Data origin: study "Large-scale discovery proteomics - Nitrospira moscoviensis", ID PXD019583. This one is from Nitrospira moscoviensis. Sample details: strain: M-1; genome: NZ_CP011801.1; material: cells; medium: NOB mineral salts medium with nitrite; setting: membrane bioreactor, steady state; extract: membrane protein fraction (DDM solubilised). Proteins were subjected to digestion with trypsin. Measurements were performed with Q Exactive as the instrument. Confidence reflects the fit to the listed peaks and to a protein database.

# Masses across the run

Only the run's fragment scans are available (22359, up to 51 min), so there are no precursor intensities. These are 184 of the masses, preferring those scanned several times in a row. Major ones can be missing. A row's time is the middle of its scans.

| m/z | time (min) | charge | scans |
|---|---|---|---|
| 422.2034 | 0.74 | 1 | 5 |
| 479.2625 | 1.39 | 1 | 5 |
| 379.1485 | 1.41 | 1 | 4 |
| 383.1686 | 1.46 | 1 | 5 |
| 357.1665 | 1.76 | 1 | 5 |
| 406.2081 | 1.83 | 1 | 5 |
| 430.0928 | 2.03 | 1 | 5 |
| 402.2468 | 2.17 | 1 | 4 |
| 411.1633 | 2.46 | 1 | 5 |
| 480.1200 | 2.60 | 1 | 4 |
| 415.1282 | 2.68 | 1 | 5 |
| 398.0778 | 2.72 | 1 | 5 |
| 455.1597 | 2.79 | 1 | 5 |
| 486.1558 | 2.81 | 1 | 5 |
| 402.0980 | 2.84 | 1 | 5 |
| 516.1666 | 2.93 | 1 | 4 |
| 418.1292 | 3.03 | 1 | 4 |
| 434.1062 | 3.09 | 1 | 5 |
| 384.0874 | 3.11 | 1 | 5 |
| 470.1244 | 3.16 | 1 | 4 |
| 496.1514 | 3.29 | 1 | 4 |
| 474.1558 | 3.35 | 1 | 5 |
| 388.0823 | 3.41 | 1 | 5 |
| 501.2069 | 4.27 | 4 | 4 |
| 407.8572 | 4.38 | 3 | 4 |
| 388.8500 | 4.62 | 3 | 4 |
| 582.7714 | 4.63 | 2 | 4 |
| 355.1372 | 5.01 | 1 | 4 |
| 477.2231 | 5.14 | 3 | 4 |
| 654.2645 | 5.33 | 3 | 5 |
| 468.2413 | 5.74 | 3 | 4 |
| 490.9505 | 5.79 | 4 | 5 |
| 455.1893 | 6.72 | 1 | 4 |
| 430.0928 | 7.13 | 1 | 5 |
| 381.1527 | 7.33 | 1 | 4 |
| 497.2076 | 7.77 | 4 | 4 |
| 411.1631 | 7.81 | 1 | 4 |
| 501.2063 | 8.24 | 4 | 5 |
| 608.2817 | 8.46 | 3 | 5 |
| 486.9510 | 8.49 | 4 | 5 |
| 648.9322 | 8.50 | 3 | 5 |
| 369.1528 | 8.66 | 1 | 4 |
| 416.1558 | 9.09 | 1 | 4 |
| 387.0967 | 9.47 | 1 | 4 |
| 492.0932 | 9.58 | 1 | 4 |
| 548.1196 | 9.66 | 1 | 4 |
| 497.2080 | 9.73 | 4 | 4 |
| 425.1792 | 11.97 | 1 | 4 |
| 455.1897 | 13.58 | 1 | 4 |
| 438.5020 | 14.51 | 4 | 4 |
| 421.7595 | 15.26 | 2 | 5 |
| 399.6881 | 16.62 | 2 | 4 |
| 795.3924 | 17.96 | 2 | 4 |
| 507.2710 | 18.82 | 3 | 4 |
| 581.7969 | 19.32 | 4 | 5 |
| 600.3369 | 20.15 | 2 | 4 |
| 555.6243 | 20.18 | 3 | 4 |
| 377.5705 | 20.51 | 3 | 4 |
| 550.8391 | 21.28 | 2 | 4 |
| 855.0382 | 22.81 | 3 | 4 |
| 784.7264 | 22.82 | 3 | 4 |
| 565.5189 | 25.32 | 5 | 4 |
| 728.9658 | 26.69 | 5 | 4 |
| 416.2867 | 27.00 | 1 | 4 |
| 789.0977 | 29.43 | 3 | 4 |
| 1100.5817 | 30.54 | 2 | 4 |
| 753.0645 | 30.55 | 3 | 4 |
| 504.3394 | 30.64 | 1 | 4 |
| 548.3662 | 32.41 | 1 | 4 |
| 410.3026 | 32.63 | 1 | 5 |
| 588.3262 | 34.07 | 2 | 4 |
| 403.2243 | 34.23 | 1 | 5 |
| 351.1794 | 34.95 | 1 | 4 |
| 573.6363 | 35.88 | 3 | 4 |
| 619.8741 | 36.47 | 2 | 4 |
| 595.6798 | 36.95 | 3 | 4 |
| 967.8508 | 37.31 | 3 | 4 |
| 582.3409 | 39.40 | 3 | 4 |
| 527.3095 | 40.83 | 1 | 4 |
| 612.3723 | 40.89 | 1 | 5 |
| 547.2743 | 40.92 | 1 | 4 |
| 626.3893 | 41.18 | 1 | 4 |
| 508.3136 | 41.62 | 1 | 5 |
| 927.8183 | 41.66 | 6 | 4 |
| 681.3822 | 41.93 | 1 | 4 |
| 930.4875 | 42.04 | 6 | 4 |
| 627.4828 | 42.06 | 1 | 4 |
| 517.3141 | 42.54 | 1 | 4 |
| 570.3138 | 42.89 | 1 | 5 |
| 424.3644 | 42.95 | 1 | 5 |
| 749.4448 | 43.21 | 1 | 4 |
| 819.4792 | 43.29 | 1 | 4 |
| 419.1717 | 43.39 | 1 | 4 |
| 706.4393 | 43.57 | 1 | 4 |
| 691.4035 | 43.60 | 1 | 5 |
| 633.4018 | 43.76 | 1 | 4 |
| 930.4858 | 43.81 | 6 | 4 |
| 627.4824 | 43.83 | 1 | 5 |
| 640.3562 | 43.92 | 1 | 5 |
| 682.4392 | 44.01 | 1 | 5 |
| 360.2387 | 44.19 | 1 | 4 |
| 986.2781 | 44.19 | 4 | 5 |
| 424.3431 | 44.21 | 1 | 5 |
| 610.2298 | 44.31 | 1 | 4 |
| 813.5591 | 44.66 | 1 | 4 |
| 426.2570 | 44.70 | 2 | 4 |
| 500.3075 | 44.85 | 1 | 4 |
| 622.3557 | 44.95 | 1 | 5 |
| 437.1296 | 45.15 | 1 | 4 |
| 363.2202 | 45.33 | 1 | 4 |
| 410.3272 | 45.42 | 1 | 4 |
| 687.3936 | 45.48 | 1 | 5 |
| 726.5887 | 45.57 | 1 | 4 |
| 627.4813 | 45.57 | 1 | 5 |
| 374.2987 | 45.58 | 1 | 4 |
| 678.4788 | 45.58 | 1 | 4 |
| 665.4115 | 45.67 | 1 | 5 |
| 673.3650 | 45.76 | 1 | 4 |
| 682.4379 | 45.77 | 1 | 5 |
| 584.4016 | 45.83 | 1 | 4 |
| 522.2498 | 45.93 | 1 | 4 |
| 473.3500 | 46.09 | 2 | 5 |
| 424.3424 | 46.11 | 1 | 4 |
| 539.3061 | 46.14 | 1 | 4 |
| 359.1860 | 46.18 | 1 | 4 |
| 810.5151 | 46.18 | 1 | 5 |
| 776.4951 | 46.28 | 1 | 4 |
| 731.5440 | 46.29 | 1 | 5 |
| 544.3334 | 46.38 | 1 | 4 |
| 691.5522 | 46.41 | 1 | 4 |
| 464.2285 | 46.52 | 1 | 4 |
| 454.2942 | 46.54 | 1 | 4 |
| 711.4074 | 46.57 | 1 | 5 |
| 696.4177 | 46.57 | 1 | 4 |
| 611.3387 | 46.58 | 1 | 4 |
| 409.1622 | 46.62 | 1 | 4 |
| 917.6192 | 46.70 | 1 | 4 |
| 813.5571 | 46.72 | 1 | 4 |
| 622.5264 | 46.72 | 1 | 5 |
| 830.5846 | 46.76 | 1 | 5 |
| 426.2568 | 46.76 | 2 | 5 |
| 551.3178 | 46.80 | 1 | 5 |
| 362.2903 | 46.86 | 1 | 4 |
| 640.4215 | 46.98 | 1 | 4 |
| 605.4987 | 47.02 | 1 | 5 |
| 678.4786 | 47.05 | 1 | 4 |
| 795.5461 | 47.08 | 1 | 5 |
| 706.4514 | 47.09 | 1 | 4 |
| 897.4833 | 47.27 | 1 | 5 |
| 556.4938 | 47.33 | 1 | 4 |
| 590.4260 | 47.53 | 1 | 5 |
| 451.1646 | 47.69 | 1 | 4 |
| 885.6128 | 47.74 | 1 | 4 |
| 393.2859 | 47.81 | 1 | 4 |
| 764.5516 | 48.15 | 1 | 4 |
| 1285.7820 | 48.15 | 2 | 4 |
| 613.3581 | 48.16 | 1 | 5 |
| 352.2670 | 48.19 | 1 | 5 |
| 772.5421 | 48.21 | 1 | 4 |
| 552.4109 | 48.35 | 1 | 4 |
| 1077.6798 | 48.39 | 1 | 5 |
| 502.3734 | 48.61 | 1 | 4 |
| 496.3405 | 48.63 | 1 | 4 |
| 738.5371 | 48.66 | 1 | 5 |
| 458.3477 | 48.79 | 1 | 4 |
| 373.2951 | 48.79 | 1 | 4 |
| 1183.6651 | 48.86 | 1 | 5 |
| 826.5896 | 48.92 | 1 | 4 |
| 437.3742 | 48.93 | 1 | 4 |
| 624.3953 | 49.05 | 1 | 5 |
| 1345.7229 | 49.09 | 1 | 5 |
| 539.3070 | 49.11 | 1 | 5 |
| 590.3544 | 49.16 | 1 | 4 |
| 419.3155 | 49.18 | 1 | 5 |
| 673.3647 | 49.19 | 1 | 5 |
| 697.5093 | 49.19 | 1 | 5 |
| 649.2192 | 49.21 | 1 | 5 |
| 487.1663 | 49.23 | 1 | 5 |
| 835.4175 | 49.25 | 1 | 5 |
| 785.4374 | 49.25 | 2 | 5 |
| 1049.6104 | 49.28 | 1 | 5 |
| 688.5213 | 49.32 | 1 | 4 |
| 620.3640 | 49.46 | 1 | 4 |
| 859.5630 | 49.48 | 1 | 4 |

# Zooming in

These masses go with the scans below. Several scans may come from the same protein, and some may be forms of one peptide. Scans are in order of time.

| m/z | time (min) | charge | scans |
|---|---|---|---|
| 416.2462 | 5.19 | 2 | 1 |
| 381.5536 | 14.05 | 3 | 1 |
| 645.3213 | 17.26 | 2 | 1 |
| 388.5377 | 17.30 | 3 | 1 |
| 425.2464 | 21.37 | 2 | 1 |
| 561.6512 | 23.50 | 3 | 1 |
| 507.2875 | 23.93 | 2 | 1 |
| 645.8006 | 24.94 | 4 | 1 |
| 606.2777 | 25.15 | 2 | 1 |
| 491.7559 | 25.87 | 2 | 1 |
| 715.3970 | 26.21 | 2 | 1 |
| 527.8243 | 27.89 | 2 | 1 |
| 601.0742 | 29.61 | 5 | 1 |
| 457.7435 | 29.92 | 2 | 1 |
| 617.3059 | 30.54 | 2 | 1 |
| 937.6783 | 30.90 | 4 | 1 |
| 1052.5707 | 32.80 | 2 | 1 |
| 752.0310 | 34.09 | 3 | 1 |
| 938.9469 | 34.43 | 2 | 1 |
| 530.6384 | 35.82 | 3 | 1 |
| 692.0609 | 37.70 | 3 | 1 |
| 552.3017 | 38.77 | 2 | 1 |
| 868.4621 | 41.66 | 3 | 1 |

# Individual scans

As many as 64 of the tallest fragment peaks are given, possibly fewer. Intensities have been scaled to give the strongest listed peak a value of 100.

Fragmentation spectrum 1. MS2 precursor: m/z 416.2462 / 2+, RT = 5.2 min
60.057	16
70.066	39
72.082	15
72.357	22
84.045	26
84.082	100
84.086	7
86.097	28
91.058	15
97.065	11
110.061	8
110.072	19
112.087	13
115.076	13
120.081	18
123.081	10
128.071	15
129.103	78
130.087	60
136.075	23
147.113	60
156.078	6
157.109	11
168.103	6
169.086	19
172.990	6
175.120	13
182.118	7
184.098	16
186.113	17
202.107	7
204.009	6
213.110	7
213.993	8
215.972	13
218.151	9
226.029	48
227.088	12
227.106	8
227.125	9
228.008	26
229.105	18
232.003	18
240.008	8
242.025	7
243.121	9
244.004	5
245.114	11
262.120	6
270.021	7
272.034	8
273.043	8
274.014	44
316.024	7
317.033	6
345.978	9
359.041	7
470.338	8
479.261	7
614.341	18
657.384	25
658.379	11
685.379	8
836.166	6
Best match: RPVFGGAK
Conf.: fairly high, 90%
Protein: Mannosylglycerate hydrolase MGH1-like glycoside hydrolase domain-containing protein (NITMOv2_0996, A0A0K2G902)
Annotation: P immonium at 70.066, V immonium at 72.082, K-17 immonium at 84.082, R-17 immonium at 112.087, F immonium at 120.081, y1-18 at 129.103, y1-17 at 130.087, y1 at 147.113, y2 at 218.151, int(FGG) at 262.120, y5 at 479.261, b6 at 614.341, a7 at 657.384, b7 at 685.379

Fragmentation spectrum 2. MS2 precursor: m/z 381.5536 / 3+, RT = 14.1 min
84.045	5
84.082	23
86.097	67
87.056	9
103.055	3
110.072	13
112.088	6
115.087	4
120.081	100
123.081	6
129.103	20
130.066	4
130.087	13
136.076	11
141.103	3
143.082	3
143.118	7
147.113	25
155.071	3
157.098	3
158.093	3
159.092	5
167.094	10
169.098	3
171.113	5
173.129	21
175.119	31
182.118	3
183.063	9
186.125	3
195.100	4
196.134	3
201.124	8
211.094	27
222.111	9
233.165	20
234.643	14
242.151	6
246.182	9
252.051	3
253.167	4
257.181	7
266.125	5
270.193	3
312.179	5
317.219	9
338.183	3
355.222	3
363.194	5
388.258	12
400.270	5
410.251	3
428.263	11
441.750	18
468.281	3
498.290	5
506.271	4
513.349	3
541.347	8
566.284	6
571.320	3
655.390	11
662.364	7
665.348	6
Best match: FLSLVDRHR
Conf.: high, 98%
Protein: Mannosylglycerate hydrolase MGH1-like glycoside hydrolase domain-containing protein (NITMOv2_0996, A0A0K2G902)
Annotation: L/I immonium at 86.097, H immonium at 110.072, R-17 immonium at 112.088, F immonium at 120.081, y1-17 at 158.093, int(LS-28) at 173.129, y1 at 175.119, int(LS) at 201.124, a2 at 233.165, y3^2 at 234.643, y2 at 312.179, y7^2 at 441.750, y3 at 468.281, y8^2 at 498.290, y4-17 at 566.284, y5-17 at 665.348
Another precursor seems to contribute: LRGTLNVAAVK (3+, m/z 381.24): y1 at 147.113, y2 at 246.182, b2 at 270.193, y3 at 317.219, y4 at 388.258, b4 at 428.263, b5 at 541.347, b6 at 655.390

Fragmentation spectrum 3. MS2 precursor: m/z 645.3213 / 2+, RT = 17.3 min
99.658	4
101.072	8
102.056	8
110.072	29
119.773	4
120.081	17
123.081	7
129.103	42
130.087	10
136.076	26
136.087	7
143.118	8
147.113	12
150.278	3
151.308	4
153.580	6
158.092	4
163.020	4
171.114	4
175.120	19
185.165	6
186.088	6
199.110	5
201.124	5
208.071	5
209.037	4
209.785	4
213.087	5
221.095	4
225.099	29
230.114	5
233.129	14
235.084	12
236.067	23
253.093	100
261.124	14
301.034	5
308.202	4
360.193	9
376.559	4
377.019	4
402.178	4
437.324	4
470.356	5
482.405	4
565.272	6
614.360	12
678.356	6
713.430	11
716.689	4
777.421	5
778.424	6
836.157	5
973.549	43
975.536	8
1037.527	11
Best match: DHPYVLSVM[+15.9949]GR
Conf.: high, 99%
Protein: Mannosylglycerate hydrolase MGH1-like glycoside hydrolase domain-containing protein (NITMOv2_0996, A0A0K2G902)
Annotation: H immonium at 110.072, Y immonium at 136.076, y1-17 at 158.092, y1 at 175.120, a2 at 225.099, b2-18 at 235.084, b2 at 253.093, y5 at 565.272, y6-64 at 614.360, y6 at 678.356, y7-64 at 713.430, y7 at 777.421, y9 at 1037.527

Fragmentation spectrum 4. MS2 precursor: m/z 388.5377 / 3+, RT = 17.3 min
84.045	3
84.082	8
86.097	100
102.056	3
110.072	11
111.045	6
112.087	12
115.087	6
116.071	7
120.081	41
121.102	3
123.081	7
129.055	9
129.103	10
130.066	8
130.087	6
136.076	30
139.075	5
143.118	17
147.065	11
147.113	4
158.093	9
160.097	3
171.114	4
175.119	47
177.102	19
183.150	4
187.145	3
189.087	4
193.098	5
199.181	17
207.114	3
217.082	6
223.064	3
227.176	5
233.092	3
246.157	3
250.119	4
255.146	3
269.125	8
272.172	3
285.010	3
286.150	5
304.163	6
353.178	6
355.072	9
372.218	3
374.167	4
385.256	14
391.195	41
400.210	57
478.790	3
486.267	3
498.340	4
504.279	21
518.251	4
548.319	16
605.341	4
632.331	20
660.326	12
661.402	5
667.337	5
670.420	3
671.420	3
Best match: RWGPYLSER
Conf.: high, 99%
Protein: Mannosylglycerate hydrolase MGH1-like glycoside hydrolase domain-containing protein (NITMOv2_0996, A0A0K2G902)
Annotation: E-18 immonium at 84.045, L/I immonium at 86.097, E immonium at 102.056, R-17 immonium at 112.087, Y immonium at 136.076, y1-17 at 158.093, y1 at 175.119, int(SE-28) at 189.087, int(SE) at 217.082, y2-18 at 286.150, y2 at 304.163, a3 at 372.218, y3-17 at 374.167, y3 at 391.195, b3 at 400.210, y4-18 at 486.267, y4 at 504.279, a5 at 632.331, b5 at 660.326, y5 at 667.337

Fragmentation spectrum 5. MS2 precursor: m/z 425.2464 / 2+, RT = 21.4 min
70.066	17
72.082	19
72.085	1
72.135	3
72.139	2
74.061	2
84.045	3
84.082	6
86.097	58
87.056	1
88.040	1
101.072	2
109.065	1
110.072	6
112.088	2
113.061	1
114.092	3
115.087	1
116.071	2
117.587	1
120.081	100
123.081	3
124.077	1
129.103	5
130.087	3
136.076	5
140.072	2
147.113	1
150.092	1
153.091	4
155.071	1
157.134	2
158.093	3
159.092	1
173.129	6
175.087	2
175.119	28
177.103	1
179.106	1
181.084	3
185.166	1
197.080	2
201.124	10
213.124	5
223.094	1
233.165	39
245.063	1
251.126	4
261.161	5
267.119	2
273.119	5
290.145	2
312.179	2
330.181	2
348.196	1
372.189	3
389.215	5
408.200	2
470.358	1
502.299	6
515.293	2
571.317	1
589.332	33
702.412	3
Best match: FLSLVDR
Conf.: high, 99%
Protein: Mannosylglycerate hydrolase MGH1-like glycoside hydrolase domain-containing protein (NITMOv2_0996, A0A0K2G902)
Annotation: V immonium at 72.082, L/I immonium at 86.097, D immonium at 88.040, R-17 immonium at 112.088, F immonium at 120.081, y1-17 at 158.093, int(LS-28) at 173.129, y1 at 175.119, int(LS) at 201.124, a2 at 233.165, b2 at 261.161, y2-17 at 273.119, y2 at 290.145, b3-18 at 330.181, b3 at 348.196, y3-17 at 372.189, y3 at 389.215, y4 at 502.299, y5-18 at 571.317, y5 at 589.332, y6 at 702.412

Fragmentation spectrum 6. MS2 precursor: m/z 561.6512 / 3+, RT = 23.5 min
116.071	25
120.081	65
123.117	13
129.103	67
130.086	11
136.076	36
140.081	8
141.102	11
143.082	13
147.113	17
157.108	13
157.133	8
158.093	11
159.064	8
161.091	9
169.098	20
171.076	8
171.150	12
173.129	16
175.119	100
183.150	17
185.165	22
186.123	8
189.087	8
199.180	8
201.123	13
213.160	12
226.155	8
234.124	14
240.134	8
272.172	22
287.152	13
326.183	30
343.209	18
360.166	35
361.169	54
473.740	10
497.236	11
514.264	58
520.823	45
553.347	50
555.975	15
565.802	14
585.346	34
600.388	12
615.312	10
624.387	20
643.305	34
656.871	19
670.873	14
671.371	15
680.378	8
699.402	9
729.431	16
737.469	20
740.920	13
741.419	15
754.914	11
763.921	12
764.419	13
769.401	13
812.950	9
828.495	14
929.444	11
Best match: RELDEFRLAPLPAR
Conf.: high, 99%
Protein: Uncharacterized protein (NITMOv2_2039, A0A0K2GBX7)
Annotation: F immonium at 120.081, int(AP-28) at 141.102, y1-18 at 157.108, y1-17 at 158.093, int(AP) at 169.098, y1 at 175.119, y3-17 at 326.183, y3 at 343.209, b7^2 at 473.740, b4-17 at 497.236, b4 at 514.264, y9^2 at 520.823, y5 at 553.347, prec-17^3 at 555.975, b9^2 at 565.802, y10^2 at 585.346, a5 at 615.312, y6 at 624.387, b5 at 643.305, b11^2 at 670.873, b11^2+i at 671.371, y12^2 at 699.402, y7 at 737.469, b13^2 at 754.914, y13^2 at 763.921, y13^2+i at 764.419, b7-17 at 929.444

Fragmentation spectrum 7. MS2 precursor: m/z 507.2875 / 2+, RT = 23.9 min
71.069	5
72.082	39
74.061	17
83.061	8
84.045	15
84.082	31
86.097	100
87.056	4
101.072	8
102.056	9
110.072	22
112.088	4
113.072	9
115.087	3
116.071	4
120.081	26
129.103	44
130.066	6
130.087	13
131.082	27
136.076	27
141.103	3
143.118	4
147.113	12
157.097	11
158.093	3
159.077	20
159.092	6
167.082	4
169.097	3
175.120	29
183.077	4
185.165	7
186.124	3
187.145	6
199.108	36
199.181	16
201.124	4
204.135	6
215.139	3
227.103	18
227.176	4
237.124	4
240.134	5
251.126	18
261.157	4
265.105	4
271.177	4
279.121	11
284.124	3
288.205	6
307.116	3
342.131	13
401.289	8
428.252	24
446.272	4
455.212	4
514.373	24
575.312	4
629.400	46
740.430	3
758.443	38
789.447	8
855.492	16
Best match: ASPEDLLIR
Conf.: high, 99%
Protein: Mannosylglycerate hydrolase MGH1-like glycoside hydrolase domain-containing protein (NITMOv2_0996, A0A0K2G902)
Annotation: E-18 immonium at 84.045, L/I immonium at 86.097, E immonium at 102.056, R-17 immonium at 112.088, a2 at 131.082, y1-17 at 158.093, b2 at 159.077, y1 at 175.120, y2-17 at 271.177, y2 at 288.205, int(PED) at 342.131, y3 at 401.289, y7^2 at 428.252, int(PEDL) at 455.212, y4 at 514.373, y5 at 629.400, y6-18 at 740.430, y6 at 758.443, y7 at 855.492

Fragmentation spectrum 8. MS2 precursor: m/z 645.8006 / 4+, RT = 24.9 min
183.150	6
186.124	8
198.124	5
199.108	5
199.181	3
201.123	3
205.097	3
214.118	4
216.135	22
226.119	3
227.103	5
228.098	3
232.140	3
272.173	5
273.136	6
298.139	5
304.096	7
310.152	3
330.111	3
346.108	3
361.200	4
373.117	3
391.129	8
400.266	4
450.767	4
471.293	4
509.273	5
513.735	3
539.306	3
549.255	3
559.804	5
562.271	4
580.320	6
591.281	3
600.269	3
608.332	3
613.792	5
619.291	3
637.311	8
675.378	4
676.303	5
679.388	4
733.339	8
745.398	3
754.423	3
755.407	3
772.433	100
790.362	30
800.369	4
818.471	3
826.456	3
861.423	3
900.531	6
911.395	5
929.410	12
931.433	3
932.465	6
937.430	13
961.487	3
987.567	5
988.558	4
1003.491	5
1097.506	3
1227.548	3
Best match: EHRVDYEPAESGTGLFGGNSNWR at M+2
Conf.: high, 99%
Protein: Mannosylglycerate hydrolase MGH1-like glycoside hydrolase domain-containing protein (NITMOv2_0996, A0A0K2G902)
Annotation: int(EPA) at 298.139, b5-18^2 at 310.152, y2 at 361.200, b8^2 at 513.735, b9^2 at 549.255, y4 at 562.271, b5-18 at 619.291, b5 at 637.311, y6 at 733.339, y7 at 790.362, b6 at 800.369, b7-18 at 911.395, b7 at 929.410, y8 at 937.430, b9 at 1097.506

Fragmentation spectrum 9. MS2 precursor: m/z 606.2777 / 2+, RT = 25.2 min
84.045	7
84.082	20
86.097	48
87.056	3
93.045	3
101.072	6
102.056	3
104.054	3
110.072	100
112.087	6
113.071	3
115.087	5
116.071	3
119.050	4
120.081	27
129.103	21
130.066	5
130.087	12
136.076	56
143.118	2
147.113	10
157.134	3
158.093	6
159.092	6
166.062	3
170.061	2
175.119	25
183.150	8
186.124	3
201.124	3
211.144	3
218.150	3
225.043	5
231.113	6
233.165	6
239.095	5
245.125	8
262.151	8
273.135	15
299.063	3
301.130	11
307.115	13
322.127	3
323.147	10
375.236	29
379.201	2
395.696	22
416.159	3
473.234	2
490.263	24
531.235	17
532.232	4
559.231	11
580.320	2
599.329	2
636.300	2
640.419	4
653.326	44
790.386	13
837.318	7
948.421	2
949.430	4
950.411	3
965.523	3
Best match: [-17.0265]-QFYHYDISR
Conf.: high, 99%
Protein: Mannosylglycerate hydrolase MGH1-like glycoside hydrolase domain-containing protein (NITMOv2_0996, A0A0K2G902)
Annotation: a1 at 84.045, L/I immonium at 86.097, Q immonium at 101.072, H immonium at 110.072, R-17 immonium at 112.087, F immonium at 120.081, Y immonium at 136.076, y1-17 at 158.093, y1 at 175.119, int(IS) at 201.124, a2 at 231.113, y2-17 at 245.125, y2 at 262.151, int(YH-28) at 273.135, int(YH) at 301.130, y3 at 375.236, y6^2 at 395.696, int(HYD) at 416.159, y4-17 at 473.234, y4 at 490.263, a4 at 531.235, b4 at 559.231, y5-17 at 636.300, y5 at 653.326, y6 at 790.386, b6 at 837.318, b7 at 950.411

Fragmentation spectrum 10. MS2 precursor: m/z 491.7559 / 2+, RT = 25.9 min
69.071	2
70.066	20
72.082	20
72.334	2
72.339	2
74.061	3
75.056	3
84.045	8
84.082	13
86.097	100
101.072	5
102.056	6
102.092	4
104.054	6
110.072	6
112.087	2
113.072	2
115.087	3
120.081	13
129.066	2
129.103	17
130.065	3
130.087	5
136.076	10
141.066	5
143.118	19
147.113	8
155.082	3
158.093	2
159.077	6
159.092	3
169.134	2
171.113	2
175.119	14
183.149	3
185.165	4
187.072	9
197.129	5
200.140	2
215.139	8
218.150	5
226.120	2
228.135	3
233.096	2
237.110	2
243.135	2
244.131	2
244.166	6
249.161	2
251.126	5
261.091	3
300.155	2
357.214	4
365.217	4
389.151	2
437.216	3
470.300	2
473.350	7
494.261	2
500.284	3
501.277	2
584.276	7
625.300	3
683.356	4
Best match: GEIVFFDR
Conf.: high, 98%
Protein: ADP/GDP-polyphosphate phosphotransferase (NITMOv2_3951, A0A0K2GHC4)
Annotation: V immonium at 72.082, E-18 immonium at 84.045, L/I immonium at 86.097, E immonium at 102.056, R-17 immonium at 112.087, F immonium at 120.081, y1-17 at 158.093, a2 at 159.077, y1 at 175.119, b2 at 187.072, int(EI-28) at 215.139, int(EI) at 243.135, b3 at 300.155, y3 at 437.216, y4 at 584.276, y5 at 683.356

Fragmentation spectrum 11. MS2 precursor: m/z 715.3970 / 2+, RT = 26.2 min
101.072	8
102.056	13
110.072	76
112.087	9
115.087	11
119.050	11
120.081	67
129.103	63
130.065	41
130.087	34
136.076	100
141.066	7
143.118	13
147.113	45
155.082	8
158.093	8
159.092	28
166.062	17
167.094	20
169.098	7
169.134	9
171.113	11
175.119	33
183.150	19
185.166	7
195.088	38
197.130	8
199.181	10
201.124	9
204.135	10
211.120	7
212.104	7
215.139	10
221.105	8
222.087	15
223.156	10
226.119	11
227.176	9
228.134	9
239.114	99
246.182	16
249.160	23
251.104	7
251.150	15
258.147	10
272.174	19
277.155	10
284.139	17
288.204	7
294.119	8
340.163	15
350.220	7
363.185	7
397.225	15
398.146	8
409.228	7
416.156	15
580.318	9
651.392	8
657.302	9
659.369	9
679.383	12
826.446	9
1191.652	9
Best match: THTTFSPWIIVK
Conf.: fairly high, 90%
Protein: ADP/GDP-polyphosphate phosphotransferase (NITMOv2_3951, A0A0K2GHC4)
Annotation: H immonium at 110.072, F immonium at 120.081, y1-18 at 129.103, y1-17 at 130.087, y1 at 147.113, W immonium at 159.092, a2 at 211.120, b2-18 at 221.105, b2 at 239.114, y2 at 246.182, b3 at 340.163, int(PWI) at 397.225, b6-18 at 657.302

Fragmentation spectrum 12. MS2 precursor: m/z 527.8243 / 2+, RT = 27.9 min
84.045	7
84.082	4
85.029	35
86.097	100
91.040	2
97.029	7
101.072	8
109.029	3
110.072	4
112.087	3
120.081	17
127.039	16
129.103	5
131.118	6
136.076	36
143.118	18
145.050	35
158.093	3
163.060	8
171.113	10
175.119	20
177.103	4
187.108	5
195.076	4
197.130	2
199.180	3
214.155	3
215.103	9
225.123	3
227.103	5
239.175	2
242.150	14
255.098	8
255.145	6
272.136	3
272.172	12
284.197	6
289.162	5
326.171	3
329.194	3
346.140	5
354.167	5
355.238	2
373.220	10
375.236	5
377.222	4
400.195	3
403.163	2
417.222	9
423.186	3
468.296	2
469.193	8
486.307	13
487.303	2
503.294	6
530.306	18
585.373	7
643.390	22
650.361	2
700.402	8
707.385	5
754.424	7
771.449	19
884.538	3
Best match: GLIQLLQNR
Conf.: high, 99%
Protein: ADP/GDP-polyphosphate phosphotransferase (NITMOv2_3951, A0A0K2GHC4)
Annotation: Q-17 immonium at 84.045, L/I immonium at 86.097, Q immonium at 101.072, R-17 immonium at 112.087, a2 at 143.118, y1-17 at 158.093, b2 at 171.113, y1 at 175.119, y2-17 at 272.136, b3 at 284.197, y2 at 289.162, y3-17 at 400.195, y3 at 417.222, y4 at 530.306, y5 at 643.390, y6-17 at 754.424, y6 at 771.449, y7 at 884.538

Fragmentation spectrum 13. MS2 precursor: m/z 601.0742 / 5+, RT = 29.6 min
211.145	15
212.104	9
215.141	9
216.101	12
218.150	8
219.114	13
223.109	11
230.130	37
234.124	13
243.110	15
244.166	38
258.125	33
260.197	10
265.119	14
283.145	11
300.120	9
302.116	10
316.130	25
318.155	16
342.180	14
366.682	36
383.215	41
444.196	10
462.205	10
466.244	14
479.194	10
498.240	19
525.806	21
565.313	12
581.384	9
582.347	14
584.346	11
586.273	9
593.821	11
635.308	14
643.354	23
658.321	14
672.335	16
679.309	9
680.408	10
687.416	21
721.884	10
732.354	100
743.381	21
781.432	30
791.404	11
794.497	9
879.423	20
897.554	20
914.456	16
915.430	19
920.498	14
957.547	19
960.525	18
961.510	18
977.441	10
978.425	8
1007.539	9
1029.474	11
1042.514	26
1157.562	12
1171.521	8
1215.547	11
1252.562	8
Best match: AWGTVREDYSSYGTAWEYFPHDHAR
Conf.: fairly high, 90%
Protein: Mannosylglycerate hydrolase MGH1-like glycoside hydrolase domain-containing protein (NITMOv2_0996, A0A0K2G902)
Annotation: a2 at 230.130, b2 at 258.125, y5^2 at 318.155, y6^2 at 366.682, y3 at 383.215, int(WEY) at 479.194, y4 at 498.240, y9^2 at 586.273, y5 at 635.308, y10^2 at 679.309, y6 at 732.354, y7 at 879.423, b8 at 915.430, y24^3 at 977.441, y9 at 1171.521, b11 at 1252.562

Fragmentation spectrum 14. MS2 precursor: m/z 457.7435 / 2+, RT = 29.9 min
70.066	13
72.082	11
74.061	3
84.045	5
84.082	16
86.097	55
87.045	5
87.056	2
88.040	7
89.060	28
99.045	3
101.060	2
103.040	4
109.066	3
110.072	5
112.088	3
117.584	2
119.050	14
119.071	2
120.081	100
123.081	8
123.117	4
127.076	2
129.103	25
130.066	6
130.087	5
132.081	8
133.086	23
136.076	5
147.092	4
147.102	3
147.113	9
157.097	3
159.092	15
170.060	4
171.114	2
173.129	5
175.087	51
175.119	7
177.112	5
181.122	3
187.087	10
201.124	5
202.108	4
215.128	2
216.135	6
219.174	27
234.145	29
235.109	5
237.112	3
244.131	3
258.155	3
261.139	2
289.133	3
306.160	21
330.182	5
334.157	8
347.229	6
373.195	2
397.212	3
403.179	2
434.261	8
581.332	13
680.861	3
Best match: FWFSISK
Conf.: high, 98%
Protein: ADP/GDP-polyphosphate phosphotransferase (NITMOv2_3951, A0A0K2GHC4)
Annotation: K-17 immonium at 84.082, L/I immonium at 86.097, F immonium at 120.081, y1-18 at 129.103, y1-17 at 130.087, y1 at 147.113, W immonium at 159.092, int(SI-28) at 173.129, int(SI) at 201.124, y2-18 at 216.135, y2 at 234.145, int(FS) at 235.109, a2 at 306.160, b2 at 334.157, y3 at 347.229, y4 at 434.261, y5 at 581.332

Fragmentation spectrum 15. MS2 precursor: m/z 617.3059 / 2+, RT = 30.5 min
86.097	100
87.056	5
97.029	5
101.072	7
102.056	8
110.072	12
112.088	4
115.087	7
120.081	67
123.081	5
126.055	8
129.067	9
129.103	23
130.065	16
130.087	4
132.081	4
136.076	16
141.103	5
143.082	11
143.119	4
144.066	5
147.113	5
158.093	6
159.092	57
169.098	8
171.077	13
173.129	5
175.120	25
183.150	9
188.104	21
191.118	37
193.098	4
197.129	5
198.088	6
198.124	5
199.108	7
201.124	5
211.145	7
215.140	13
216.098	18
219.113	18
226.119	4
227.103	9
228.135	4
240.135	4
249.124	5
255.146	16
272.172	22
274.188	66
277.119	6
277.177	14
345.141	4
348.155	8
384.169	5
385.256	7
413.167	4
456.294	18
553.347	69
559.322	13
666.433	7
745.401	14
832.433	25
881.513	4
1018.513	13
Best match: NTWSWGLDVR
Conf.: high, 99%
Protein: Mannosylglycerate hydrolase MGH1-like glycoside hydrolase domain-containing protein (NITMOv2_0996, A0A0K2G902)
Annotation: L/I immonium at 86.097, a1 at 87.056, R-17 immonium at 112.088, y1-17 at 158.093, W immonium at 159.092, y1 at 175.120, a2 at 188.104, b2-18 at 198.088, b2 at 216.098, y2 at 274.188, b3-18 at 384.169, y5 at 559.322, y6 at 745.401, y7 at 832.433, y8 at 1018.513

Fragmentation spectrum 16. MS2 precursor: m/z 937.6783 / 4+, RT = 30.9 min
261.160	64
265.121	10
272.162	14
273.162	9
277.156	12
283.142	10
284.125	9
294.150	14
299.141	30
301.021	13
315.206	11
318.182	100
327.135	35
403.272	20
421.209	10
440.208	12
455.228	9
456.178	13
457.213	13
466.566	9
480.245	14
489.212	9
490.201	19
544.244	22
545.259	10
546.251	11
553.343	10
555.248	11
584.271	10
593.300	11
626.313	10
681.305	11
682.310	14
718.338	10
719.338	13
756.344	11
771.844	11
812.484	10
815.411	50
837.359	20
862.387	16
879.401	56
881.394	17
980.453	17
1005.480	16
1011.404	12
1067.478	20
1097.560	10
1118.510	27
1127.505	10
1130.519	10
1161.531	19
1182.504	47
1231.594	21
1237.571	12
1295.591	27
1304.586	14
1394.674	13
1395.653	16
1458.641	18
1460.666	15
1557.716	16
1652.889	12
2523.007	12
Best match: LFGLTGNEGNHGEDVKEYYYYLDSTPTHSYM[+15.9949]K at M+3
Conf.: low, 45%
Next best: LFGLTGN[+0.9840]EGNHGEDVKEYYYYLDSTPTHSYM[+15.9949]K at M+2, very low, 20%; LFGLTGNEGN[+0.9840]HGEDVKEYYYYLDSTPTHSYM[+15.9949]K at M+2, very low, 20%
Protein: Mannosylglycerate hydrolase MGH1-like glycoside hydrolase domain-containing protein (NITMOv2_0996, A0A0K2G902)
Annotation for the first candidate: b2 at 261.160, int(GLT) at 272.162, y2 at 294.150, b3 at 318.182, int(KEY) at 421.209, y7^2 at 440.208, int(EYY) at 456.178, y3 at 457.213, y4-64 at 480.245, int(THSY) at 489.212, int(YYY) at 490.201, y4 at 544.244, int(YYLD) at 555.248, int(KEYY) at 584.271, y5 at 681.305, y5+i at 682.310, y7-64 at 815.411, y7-17 at 862.387, y7 at 879.401, y8 at 980.453, y9 at 1067.478, y10-64 at 1118.510, y10 at 1182.504, y11-64 at 1231.594, y11 at 1295.591, y12 at 1458.641, y13-64 at 1557.716

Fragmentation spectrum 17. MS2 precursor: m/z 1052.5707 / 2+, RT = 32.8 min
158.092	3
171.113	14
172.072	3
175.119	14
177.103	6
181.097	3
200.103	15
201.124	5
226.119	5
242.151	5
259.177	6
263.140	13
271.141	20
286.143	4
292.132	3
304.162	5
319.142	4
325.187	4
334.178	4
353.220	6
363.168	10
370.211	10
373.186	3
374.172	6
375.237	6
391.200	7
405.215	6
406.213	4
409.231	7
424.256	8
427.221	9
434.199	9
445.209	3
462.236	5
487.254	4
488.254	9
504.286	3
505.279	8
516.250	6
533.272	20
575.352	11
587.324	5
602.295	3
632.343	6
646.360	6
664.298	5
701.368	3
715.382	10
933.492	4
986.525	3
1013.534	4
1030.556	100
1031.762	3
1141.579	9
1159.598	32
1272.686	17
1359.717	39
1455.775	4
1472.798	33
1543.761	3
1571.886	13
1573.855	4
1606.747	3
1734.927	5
Best match: VAAQYVLSLEPGATETVSLR
Conf.: high, 99%
Protein: Mannosylglycerate hydrolase MGH1-like glycoside hydrolase domain-containing protein (NITMOv2_0996, A0A0K2G902)
Annotation: y1-17 at 158.092, b2 at 171.113, y1 at 175.119, int(AQ) at 200.103, int(LS) at 201.124, int(PGA) at 226.119, b3 at 242.151, int(YV) at 263.140, int(AAQ) at 271.141, int(QY) at 292.132, int(AQY) at 363.168, b4 at 370.211, y3 at 375.237, int(QYV) at 391.200, int(SLEP) at 427.221, int(AQYV) at 462.236, int(QYVL) at 504.286, a5 at 505.279, b5-17 at 516.250, b5 at 533.272, y5 at 575.352, b6 at 632.343, y9 at 933.492, y10-17 at 1013.534, y10 at 1030.556, y11-18 at 1141.579, y11 at 1159.598, y12 at 1272.686, y13 at 1359.717, y14-17 at 1455.775, y14 at 1472.798, y16 at 1734.927

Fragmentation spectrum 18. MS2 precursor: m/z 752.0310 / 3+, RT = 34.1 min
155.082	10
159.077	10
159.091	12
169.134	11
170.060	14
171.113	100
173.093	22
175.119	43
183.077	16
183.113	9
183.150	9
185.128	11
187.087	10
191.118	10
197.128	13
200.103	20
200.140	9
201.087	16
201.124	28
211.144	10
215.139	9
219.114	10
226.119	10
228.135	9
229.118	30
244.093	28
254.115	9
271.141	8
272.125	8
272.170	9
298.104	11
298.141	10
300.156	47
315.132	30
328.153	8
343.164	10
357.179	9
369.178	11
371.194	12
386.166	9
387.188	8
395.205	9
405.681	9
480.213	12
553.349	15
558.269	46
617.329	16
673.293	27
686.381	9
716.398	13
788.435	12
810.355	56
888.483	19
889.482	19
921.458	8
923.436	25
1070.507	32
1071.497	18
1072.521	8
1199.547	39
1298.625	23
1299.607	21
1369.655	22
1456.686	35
Best match: AVEAAQDLSAVEFIHDYYGR
Conf.: high, 99%
Protein: Mannosylglycerate hydrolase MGH1-like glycoside hydrolase domain-containing protein (NITMOv2_0996, A0A0K2G902)
Annotation: int(SA) at 159.077, b2 at 171.113, int(EA-28) at 173.093, y1 at 175.119, int(EA-18) at 183.077, int(LS-18) at 183.113, int(AQ) at 200.103, int(EA) at 201.087, int(LS) at 201.124, int(VE) at 229.118, int(QD) at 244.093, int(EAA-18) at 254.115, int(AAQ) at 271.141, int(EAA) at 272.125, b3 at 300.156, int(AQD) at 315.132, int(QDL) at 357.179, b4 at 371.194, int(AAQD) at 386.166, int(DLSA) at 387.188, y3 at 395.205, y6^2 at 405.681, y4 at 558.269, y5 at 673.293, y6 at 810.355, y7 at 923.436, y8 at 1070.507, y9 at 1199.547, y10 at 1298.625, y11 at 1369.655, y12 at 1456.686

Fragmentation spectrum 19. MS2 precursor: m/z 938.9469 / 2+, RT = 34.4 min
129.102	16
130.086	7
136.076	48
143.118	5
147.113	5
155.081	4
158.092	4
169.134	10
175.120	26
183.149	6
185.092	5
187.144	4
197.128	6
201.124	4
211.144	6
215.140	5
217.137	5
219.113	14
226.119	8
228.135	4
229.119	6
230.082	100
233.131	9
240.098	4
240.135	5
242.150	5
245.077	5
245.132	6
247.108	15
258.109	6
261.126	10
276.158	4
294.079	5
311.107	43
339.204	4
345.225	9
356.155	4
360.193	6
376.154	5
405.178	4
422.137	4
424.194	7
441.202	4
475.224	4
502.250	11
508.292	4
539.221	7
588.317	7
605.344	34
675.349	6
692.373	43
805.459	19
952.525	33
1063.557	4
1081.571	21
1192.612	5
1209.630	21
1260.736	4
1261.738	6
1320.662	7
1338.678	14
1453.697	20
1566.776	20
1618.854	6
Best match: YM[+15.9949]LDEQEFLSPYGIR
Conf.: high, 99%
Protein: Mannosylglycerate hydrolase MGH1-like glycoside hydrolase domain-containing protein (NITMOv2_0996, A0A0K2G902)
Annotation: Y immonium at 136.076, y1-17 at 158.092, y1 at 175.120, int(SP) at 185.092, int(LS) at 201.124, int(LD) at 229.119, int(M[+15.9949]L-28) at 233.131, int(EQ-18) at 240.098, int(DE) at 245.077, b2-64 at 247.108, int(EQ) at 258.109, int(M[+15.9949]L) at 261.126, b2 at 311.107, y3 at 345.225, b3-64 at 360.193, int(M[+15.9949]LD) at 376.154, int(QEF) at 405.178, b3 at 424.194, y4 at 508.292, b4 at 539.221, y5-17 at 588.317, y5 at 605.344, y6-17 at 675.349, y6 at 692.373, y7 at 805.459, y8 at 952.525, y9-18 at 1063.557, y9 at 1081.571, y10-17 at 1192.612, y10 at 1209.630, y11-18 at 1320.662, y11 at 1338.678, y12 at 1453.697, y13 at 1566.776

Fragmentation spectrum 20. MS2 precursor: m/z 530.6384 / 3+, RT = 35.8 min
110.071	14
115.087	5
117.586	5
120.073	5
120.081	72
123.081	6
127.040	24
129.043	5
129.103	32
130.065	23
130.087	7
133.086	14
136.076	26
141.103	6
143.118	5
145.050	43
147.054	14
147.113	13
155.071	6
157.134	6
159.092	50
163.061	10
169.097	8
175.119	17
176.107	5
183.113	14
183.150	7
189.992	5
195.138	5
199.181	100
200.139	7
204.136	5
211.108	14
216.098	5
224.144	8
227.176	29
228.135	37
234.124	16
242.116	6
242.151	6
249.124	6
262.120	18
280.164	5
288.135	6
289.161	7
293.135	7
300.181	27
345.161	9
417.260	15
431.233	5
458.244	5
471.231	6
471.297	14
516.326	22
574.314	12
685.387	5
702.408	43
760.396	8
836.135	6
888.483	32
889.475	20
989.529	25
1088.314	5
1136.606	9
Best match: LLLNFTWWVNRK
Conf.: high, 99%
Protein: Mannosylglycerate hydrolase MGH1-like glycoside hydrolase domain-containing protein (NITMOv2_0996, A0A0K2G902)
Annotation: F immonium at 120.081, y1-18 at 129.103, y1-17 at 130.087, y1 at 147.113, W immonium at 159.092, a2 at 199.181, int(LN-28) at 200.139, b2 at 227.176, int(LN) at 228.135, int(NF-28) at 234.124, int(FT) at 249.124, int(NF) at 262.120, int(TW) at 288.135, y3 at 417.260, y4 at 516.326, b6-17 at 685.387, b6 at 702.408, b7 at 888.483, y7 at 989.529, y8 at 1136.606

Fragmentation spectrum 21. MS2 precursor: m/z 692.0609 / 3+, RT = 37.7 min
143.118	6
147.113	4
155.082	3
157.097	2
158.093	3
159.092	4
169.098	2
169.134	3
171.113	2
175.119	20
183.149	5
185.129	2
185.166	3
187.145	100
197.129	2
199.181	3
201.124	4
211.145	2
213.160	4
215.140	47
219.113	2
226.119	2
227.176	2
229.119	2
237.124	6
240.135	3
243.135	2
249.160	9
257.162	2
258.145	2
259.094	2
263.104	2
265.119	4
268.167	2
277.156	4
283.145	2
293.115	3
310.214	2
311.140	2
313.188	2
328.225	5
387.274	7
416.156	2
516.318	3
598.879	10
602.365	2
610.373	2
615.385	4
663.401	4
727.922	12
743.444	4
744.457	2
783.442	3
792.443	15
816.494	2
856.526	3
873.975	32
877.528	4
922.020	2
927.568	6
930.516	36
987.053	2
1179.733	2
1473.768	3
Best match: TLLYEEELRALQVELVR
Conf.: high, 99%
Protein: ADP/GDP-polyphosphate phosphotransferase (NITMOv2_3951, A0A0K2GHC4)
Annotation: y1-17 at 158.093, y1 at 175.119, int(AL) at 185.129, int(LV-28) at 185.166, a2 at 187.145, b2-18 at 197.129, int(LL-28) at 199.181, int(VE-28) at 201.124, int(LV) at 213.160, b2 at 215.140, int(LL) at 227.176, int(VE) at 229.119, int(EL) at 243.135, int(LY-28) at 249.160, y2-17 at 257.162, int(EE) at 259.094, int(YE-28) at 265.119, int(LY) at 277.156, int(YE) at 293.115, b3-18 at 310.214, int(ALQ) at 313.188, b3 at 328.225, y3 at 387.274, y4 at 516.318, y10^2 at 598.879, y5 at 615.385, y11^2 at 663.401, y12^2 at 727.922, y6 at 743.444, y13-18^2 at 783.442, y13^2 at 792.443, y7 at 856.526, y14^2 at 873.975, y8 at 927.568, y15^2 at 930.516, y16^2 at 987.053, y10-17 at 1179.733

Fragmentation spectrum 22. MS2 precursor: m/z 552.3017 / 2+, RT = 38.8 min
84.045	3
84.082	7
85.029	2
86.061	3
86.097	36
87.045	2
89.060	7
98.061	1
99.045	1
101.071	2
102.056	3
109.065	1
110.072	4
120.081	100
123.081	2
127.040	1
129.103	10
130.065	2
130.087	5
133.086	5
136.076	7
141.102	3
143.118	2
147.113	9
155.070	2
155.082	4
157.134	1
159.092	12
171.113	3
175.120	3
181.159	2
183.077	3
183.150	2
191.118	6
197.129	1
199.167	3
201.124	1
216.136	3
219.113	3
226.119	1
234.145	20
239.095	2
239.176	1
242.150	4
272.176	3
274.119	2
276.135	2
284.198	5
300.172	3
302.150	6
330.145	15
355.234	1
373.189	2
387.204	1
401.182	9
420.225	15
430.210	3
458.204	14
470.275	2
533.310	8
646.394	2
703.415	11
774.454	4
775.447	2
Best match: [-17.0265]-QAFAGLLWSK
Conf.: high, 99%
Protein: Mannosylglycerate hydrolase MGH1-like glycoside hydrolase domain-containing protein (NITMOv2_0996, A0A0K2G902)
Annotation: a1 at 84.045, K-17 immonium at 84.082, L/I immonium at 86.097, Q immonium at 101.071, F immonium at 120.081, y1-18 at 129.103, y1-17 at 130.087, int(GL-28) at 143.118, y1 at 147.113, a2 at 155.082, W immonium at 159.092, int(GL) at 171.113, b2 at 183.077, int(AF-28) at 191.118, y2-18 at 216.136, int(AF) at 219.113, y2 at 234.145, int(AGL) at 242.150, int(LW-28) at 272.176, int(WS) at 274.119, int(FAG) at 276.135, int(GLL) at 284.198, int(LW) at 300.172, a3 at 302.150, b3 at 330.145, int(AGLL) at 355.234, a4 at 373.189, int(LWS) at 387.204, b4 at 401.182, y3 at 420.225, a5 at 430.210, b5 at 458.204, int(GLLW) at 470.275, y4 at 533.310, y5 at 646.394, y6 at 703.415, y7 at 774.454

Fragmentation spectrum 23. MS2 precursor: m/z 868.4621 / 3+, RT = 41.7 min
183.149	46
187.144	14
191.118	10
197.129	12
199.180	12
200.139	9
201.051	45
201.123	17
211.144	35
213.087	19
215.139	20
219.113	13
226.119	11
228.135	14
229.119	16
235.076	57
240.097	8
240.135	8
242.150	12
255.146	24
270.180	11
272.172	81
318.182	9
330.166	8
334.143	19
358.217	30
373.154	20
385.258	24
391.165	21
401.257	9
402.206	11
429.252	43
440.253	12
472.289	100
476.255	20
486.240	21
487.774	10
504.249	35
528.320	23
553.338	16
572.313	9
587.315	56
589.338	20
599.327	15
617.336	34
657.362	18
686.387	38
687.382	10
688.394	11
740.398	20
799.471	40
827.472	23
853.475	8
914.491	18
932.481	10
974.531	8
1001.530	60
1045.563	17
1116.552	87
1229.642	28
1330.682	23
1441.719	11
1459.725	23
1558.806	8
Best match: SM[+15.9949]VGLIPLFAVETLDSDLVDSLPR
Conf.: high, 99%
Protein: Mannosylglycerate hydrolase MGH1-like glycoside hydrolase domain-containing protein (NITMOv2_0996, A0A0K2G902)
Annotation: int(IP-28) at 183.149, int(TL-28) at 187.144, int(FA-28) at 191.118, int(TL-18) at 197.129, int(SL) at 201.123, int(IP) at 211.144, int(TL) at 215.139, int(FA) at 219.113, y4-17^2 at 228.135, int(VE) at 229.119, b2 at 235.076, y2-17 at 255.146, int(VGL) at 270.180, y2 at 272.172, int(FAV) at 318.182, int(VET) at 330.166, b3 at 334.143, b4-18 at 373.154, y3 at 385.258, b4 at 391.165, int(PLFA) at 429.252, b5-64 at 440.253, y4 at 472.289, a5 at 476.255, b5-18 at 486.240, b5 at 504.249, int(PLFAV) at 528.320, b6-64 at 553.338, y5 at 587.315, a6 at 589.338, b6-18 at 599.327, b6 at 617.336, int(PLFAVE) at 657.362, y6 at 686.387, y7 at 799.471, b8 at 827.472, y8 at 914.491, b9 at 974.531, y9 at 1001.530, b10 at 1045.563, y10 at 1116.552, y11 at 1229.642, y12 at 1330.682, y13-18 at 1441.719, y13 at 1459.725, y14 at 1558.806

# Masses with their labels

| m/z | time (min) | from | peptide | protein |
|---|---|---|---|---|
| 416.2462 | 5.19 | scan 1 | RPVFGGAK | Mannosylglycerate hydrolase MGH1-like glycoside hydrolase domain-containing protein (A0A0K2G902) |
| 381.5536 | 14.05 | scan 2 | FLSLVDRHR | Mannosylglycerate hydrolase MGH1-like glycoside hydrolase domain-containing protein (A0A0K2G902) |
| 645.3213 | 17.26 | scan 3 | DHPYVLSVM[+15.9949]GR | Mannosylglycerate hydrolase MGH1-like glycoside hydrolase domain-containing protein (A0A0K2G902) |
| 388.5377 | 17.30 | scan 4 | RWGPYLSER | Mannosylglycerate hydrolase MGH1-like glycoside hydrolase domain-containing protein (A0A0K2G902) |
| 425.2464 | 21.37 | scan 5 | FLSLVDR | Mannosylglycerate hydrolase MGH1-like glycoside hydrolase domain-containing protein (A0A0K2G902) |
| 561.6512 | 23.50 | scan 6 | RELDEFRLAPLPAR | Uncharacterized protein (A0A0K2GBX7) |
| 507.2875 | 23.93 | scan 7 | ASPEDLLIR | Mannosylglycerate hydrolase MGH1-like glycoside hydrolase domain-containing protein (A0A0K2G902) |
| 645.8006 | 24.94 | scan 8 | EHRVDYEPAESGTGLFGGNSNWR at M+2 | Mannosylglycerate hydrolase MGH1-like glycoside hydrolase domain-containing protein (A0A0K2G902) |
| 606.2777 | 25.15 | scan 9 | [-17.0265]-QFYHYDISR | Mannosylglycerate hydrolase MGH1-like glycoside hydrolase domain-containing protein (A0A0K2G902) |
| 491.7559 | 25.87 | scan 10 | GEIVFFDR | ADP/GDP-polyphosphate phosphotransferase (A0A0K2GHC4) |
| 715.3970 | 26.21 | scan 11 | THTTFSPWIIVK | ADP/GDP-polyphosphate phosphotransferase (A0A0K2GHC4) |
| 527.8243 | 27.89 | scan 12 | GLIQLLQNR | ADP/GDP-polyphosphate phosphotransferase (A0A0K2GHC4) |
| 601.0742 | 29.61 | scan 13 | AWGTVREDYSSYGTAWEYFPHDHAR | Mannosylglycerate hydrolase MGH1-like glycoside hydrolase domain-containing protein (A0A0K2G902) |
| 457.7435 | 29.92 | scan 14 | FWFSISK | ADP/GDP-polyphosphate phosphotransferase (A0A0K2GHC4) |
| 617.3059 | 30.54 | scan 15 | NTWSWGLDVR | Mannosylglycerate hydrolase MGH1-like glycoside hydrolase domain-containing protein (A0A0K2G902) |
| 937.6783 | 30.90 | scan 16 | LFGLTGNEGNHGEDVKEYYYYLDSTPTHSYM[+15.9949]K at M+3 (uncertain) | Mannosylglycerate hydrolase MGH1-like glycoside hydrolase domain-containing protein (A0A0K2G902) |
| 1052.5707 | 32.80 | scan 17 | VAAQYVLSLEPGATETVSLR | Mannosylglycerate hydrolase MGH1-like glycoside hydrolase domain-containing protein (A0A0K2G902) |
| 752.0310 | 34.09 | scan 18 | AVEAAQDLSAVEFIHDYYGR | Mannosylglycerate hydrolase MGH1-like glycoside hydrolase domain-containing protein (A0A0K2G902) |
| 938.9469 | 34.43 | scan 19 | YM[+15.9949]LDEQEFLSPYGIR | Mannosylglycerate hydrolase MGH1-like glycoside hydrolase domain-containing protein (A0A0K2G902) |
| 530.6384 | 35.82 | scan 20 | LLLNFTWWVNRK | Mannosylglycerate hydrolase MGH1-like glycoside hydrolase domain-containing protein (A0A0K2G902) |
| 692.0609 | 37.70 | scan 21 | TLLYEEELRALQVELVR | ADP/GDP-polyphosphate phosphotransferase (A0A0K2GHC4) |
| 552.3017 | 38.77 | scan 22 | [-17.0265]-QAFAGLLWSK | Mannosylglycerate hydrolase MGH1-like glycoside hydrolase domain-containing protein (A0A0K2G902) |
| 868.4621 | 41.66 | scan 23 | SM[+15.9949]VGLIPLFAVETLDSDLVDSLPR | Mannosylglycerate hydrolase MGH1-like glycoside hydrolase domain-containing protein (A0A0K2G902) |

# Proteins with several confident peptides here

- Scans 1, 2, 3, 4, 5, 7, 8, 9, 13, 15, 16, 17, 18, 19, 20, 22 and 23: 17 peptides of Mannosylglycerate hydrolase MGH1-like glycoside hydrolase domain-containing protein (NITMOv2_0996, A0A0K2G902). These scans cover residues 33-66, 105-136, 188-196, 219-228, 234-253, 311-330, 378-396, 523-534, 651-674, 705-713, 720-734, 742-775 and 838-845 of its 892 residues.
- Scans 10, 11, 12, 14 and 21: 5 peptides of ADP/GDP-polyphosphate phosphotransferase (NITMOv2_3951, A0A0K2GHC4). These scans cover residues 71-79, 89-105, 174-181, 225-231 and 276-287 of its 337 residues.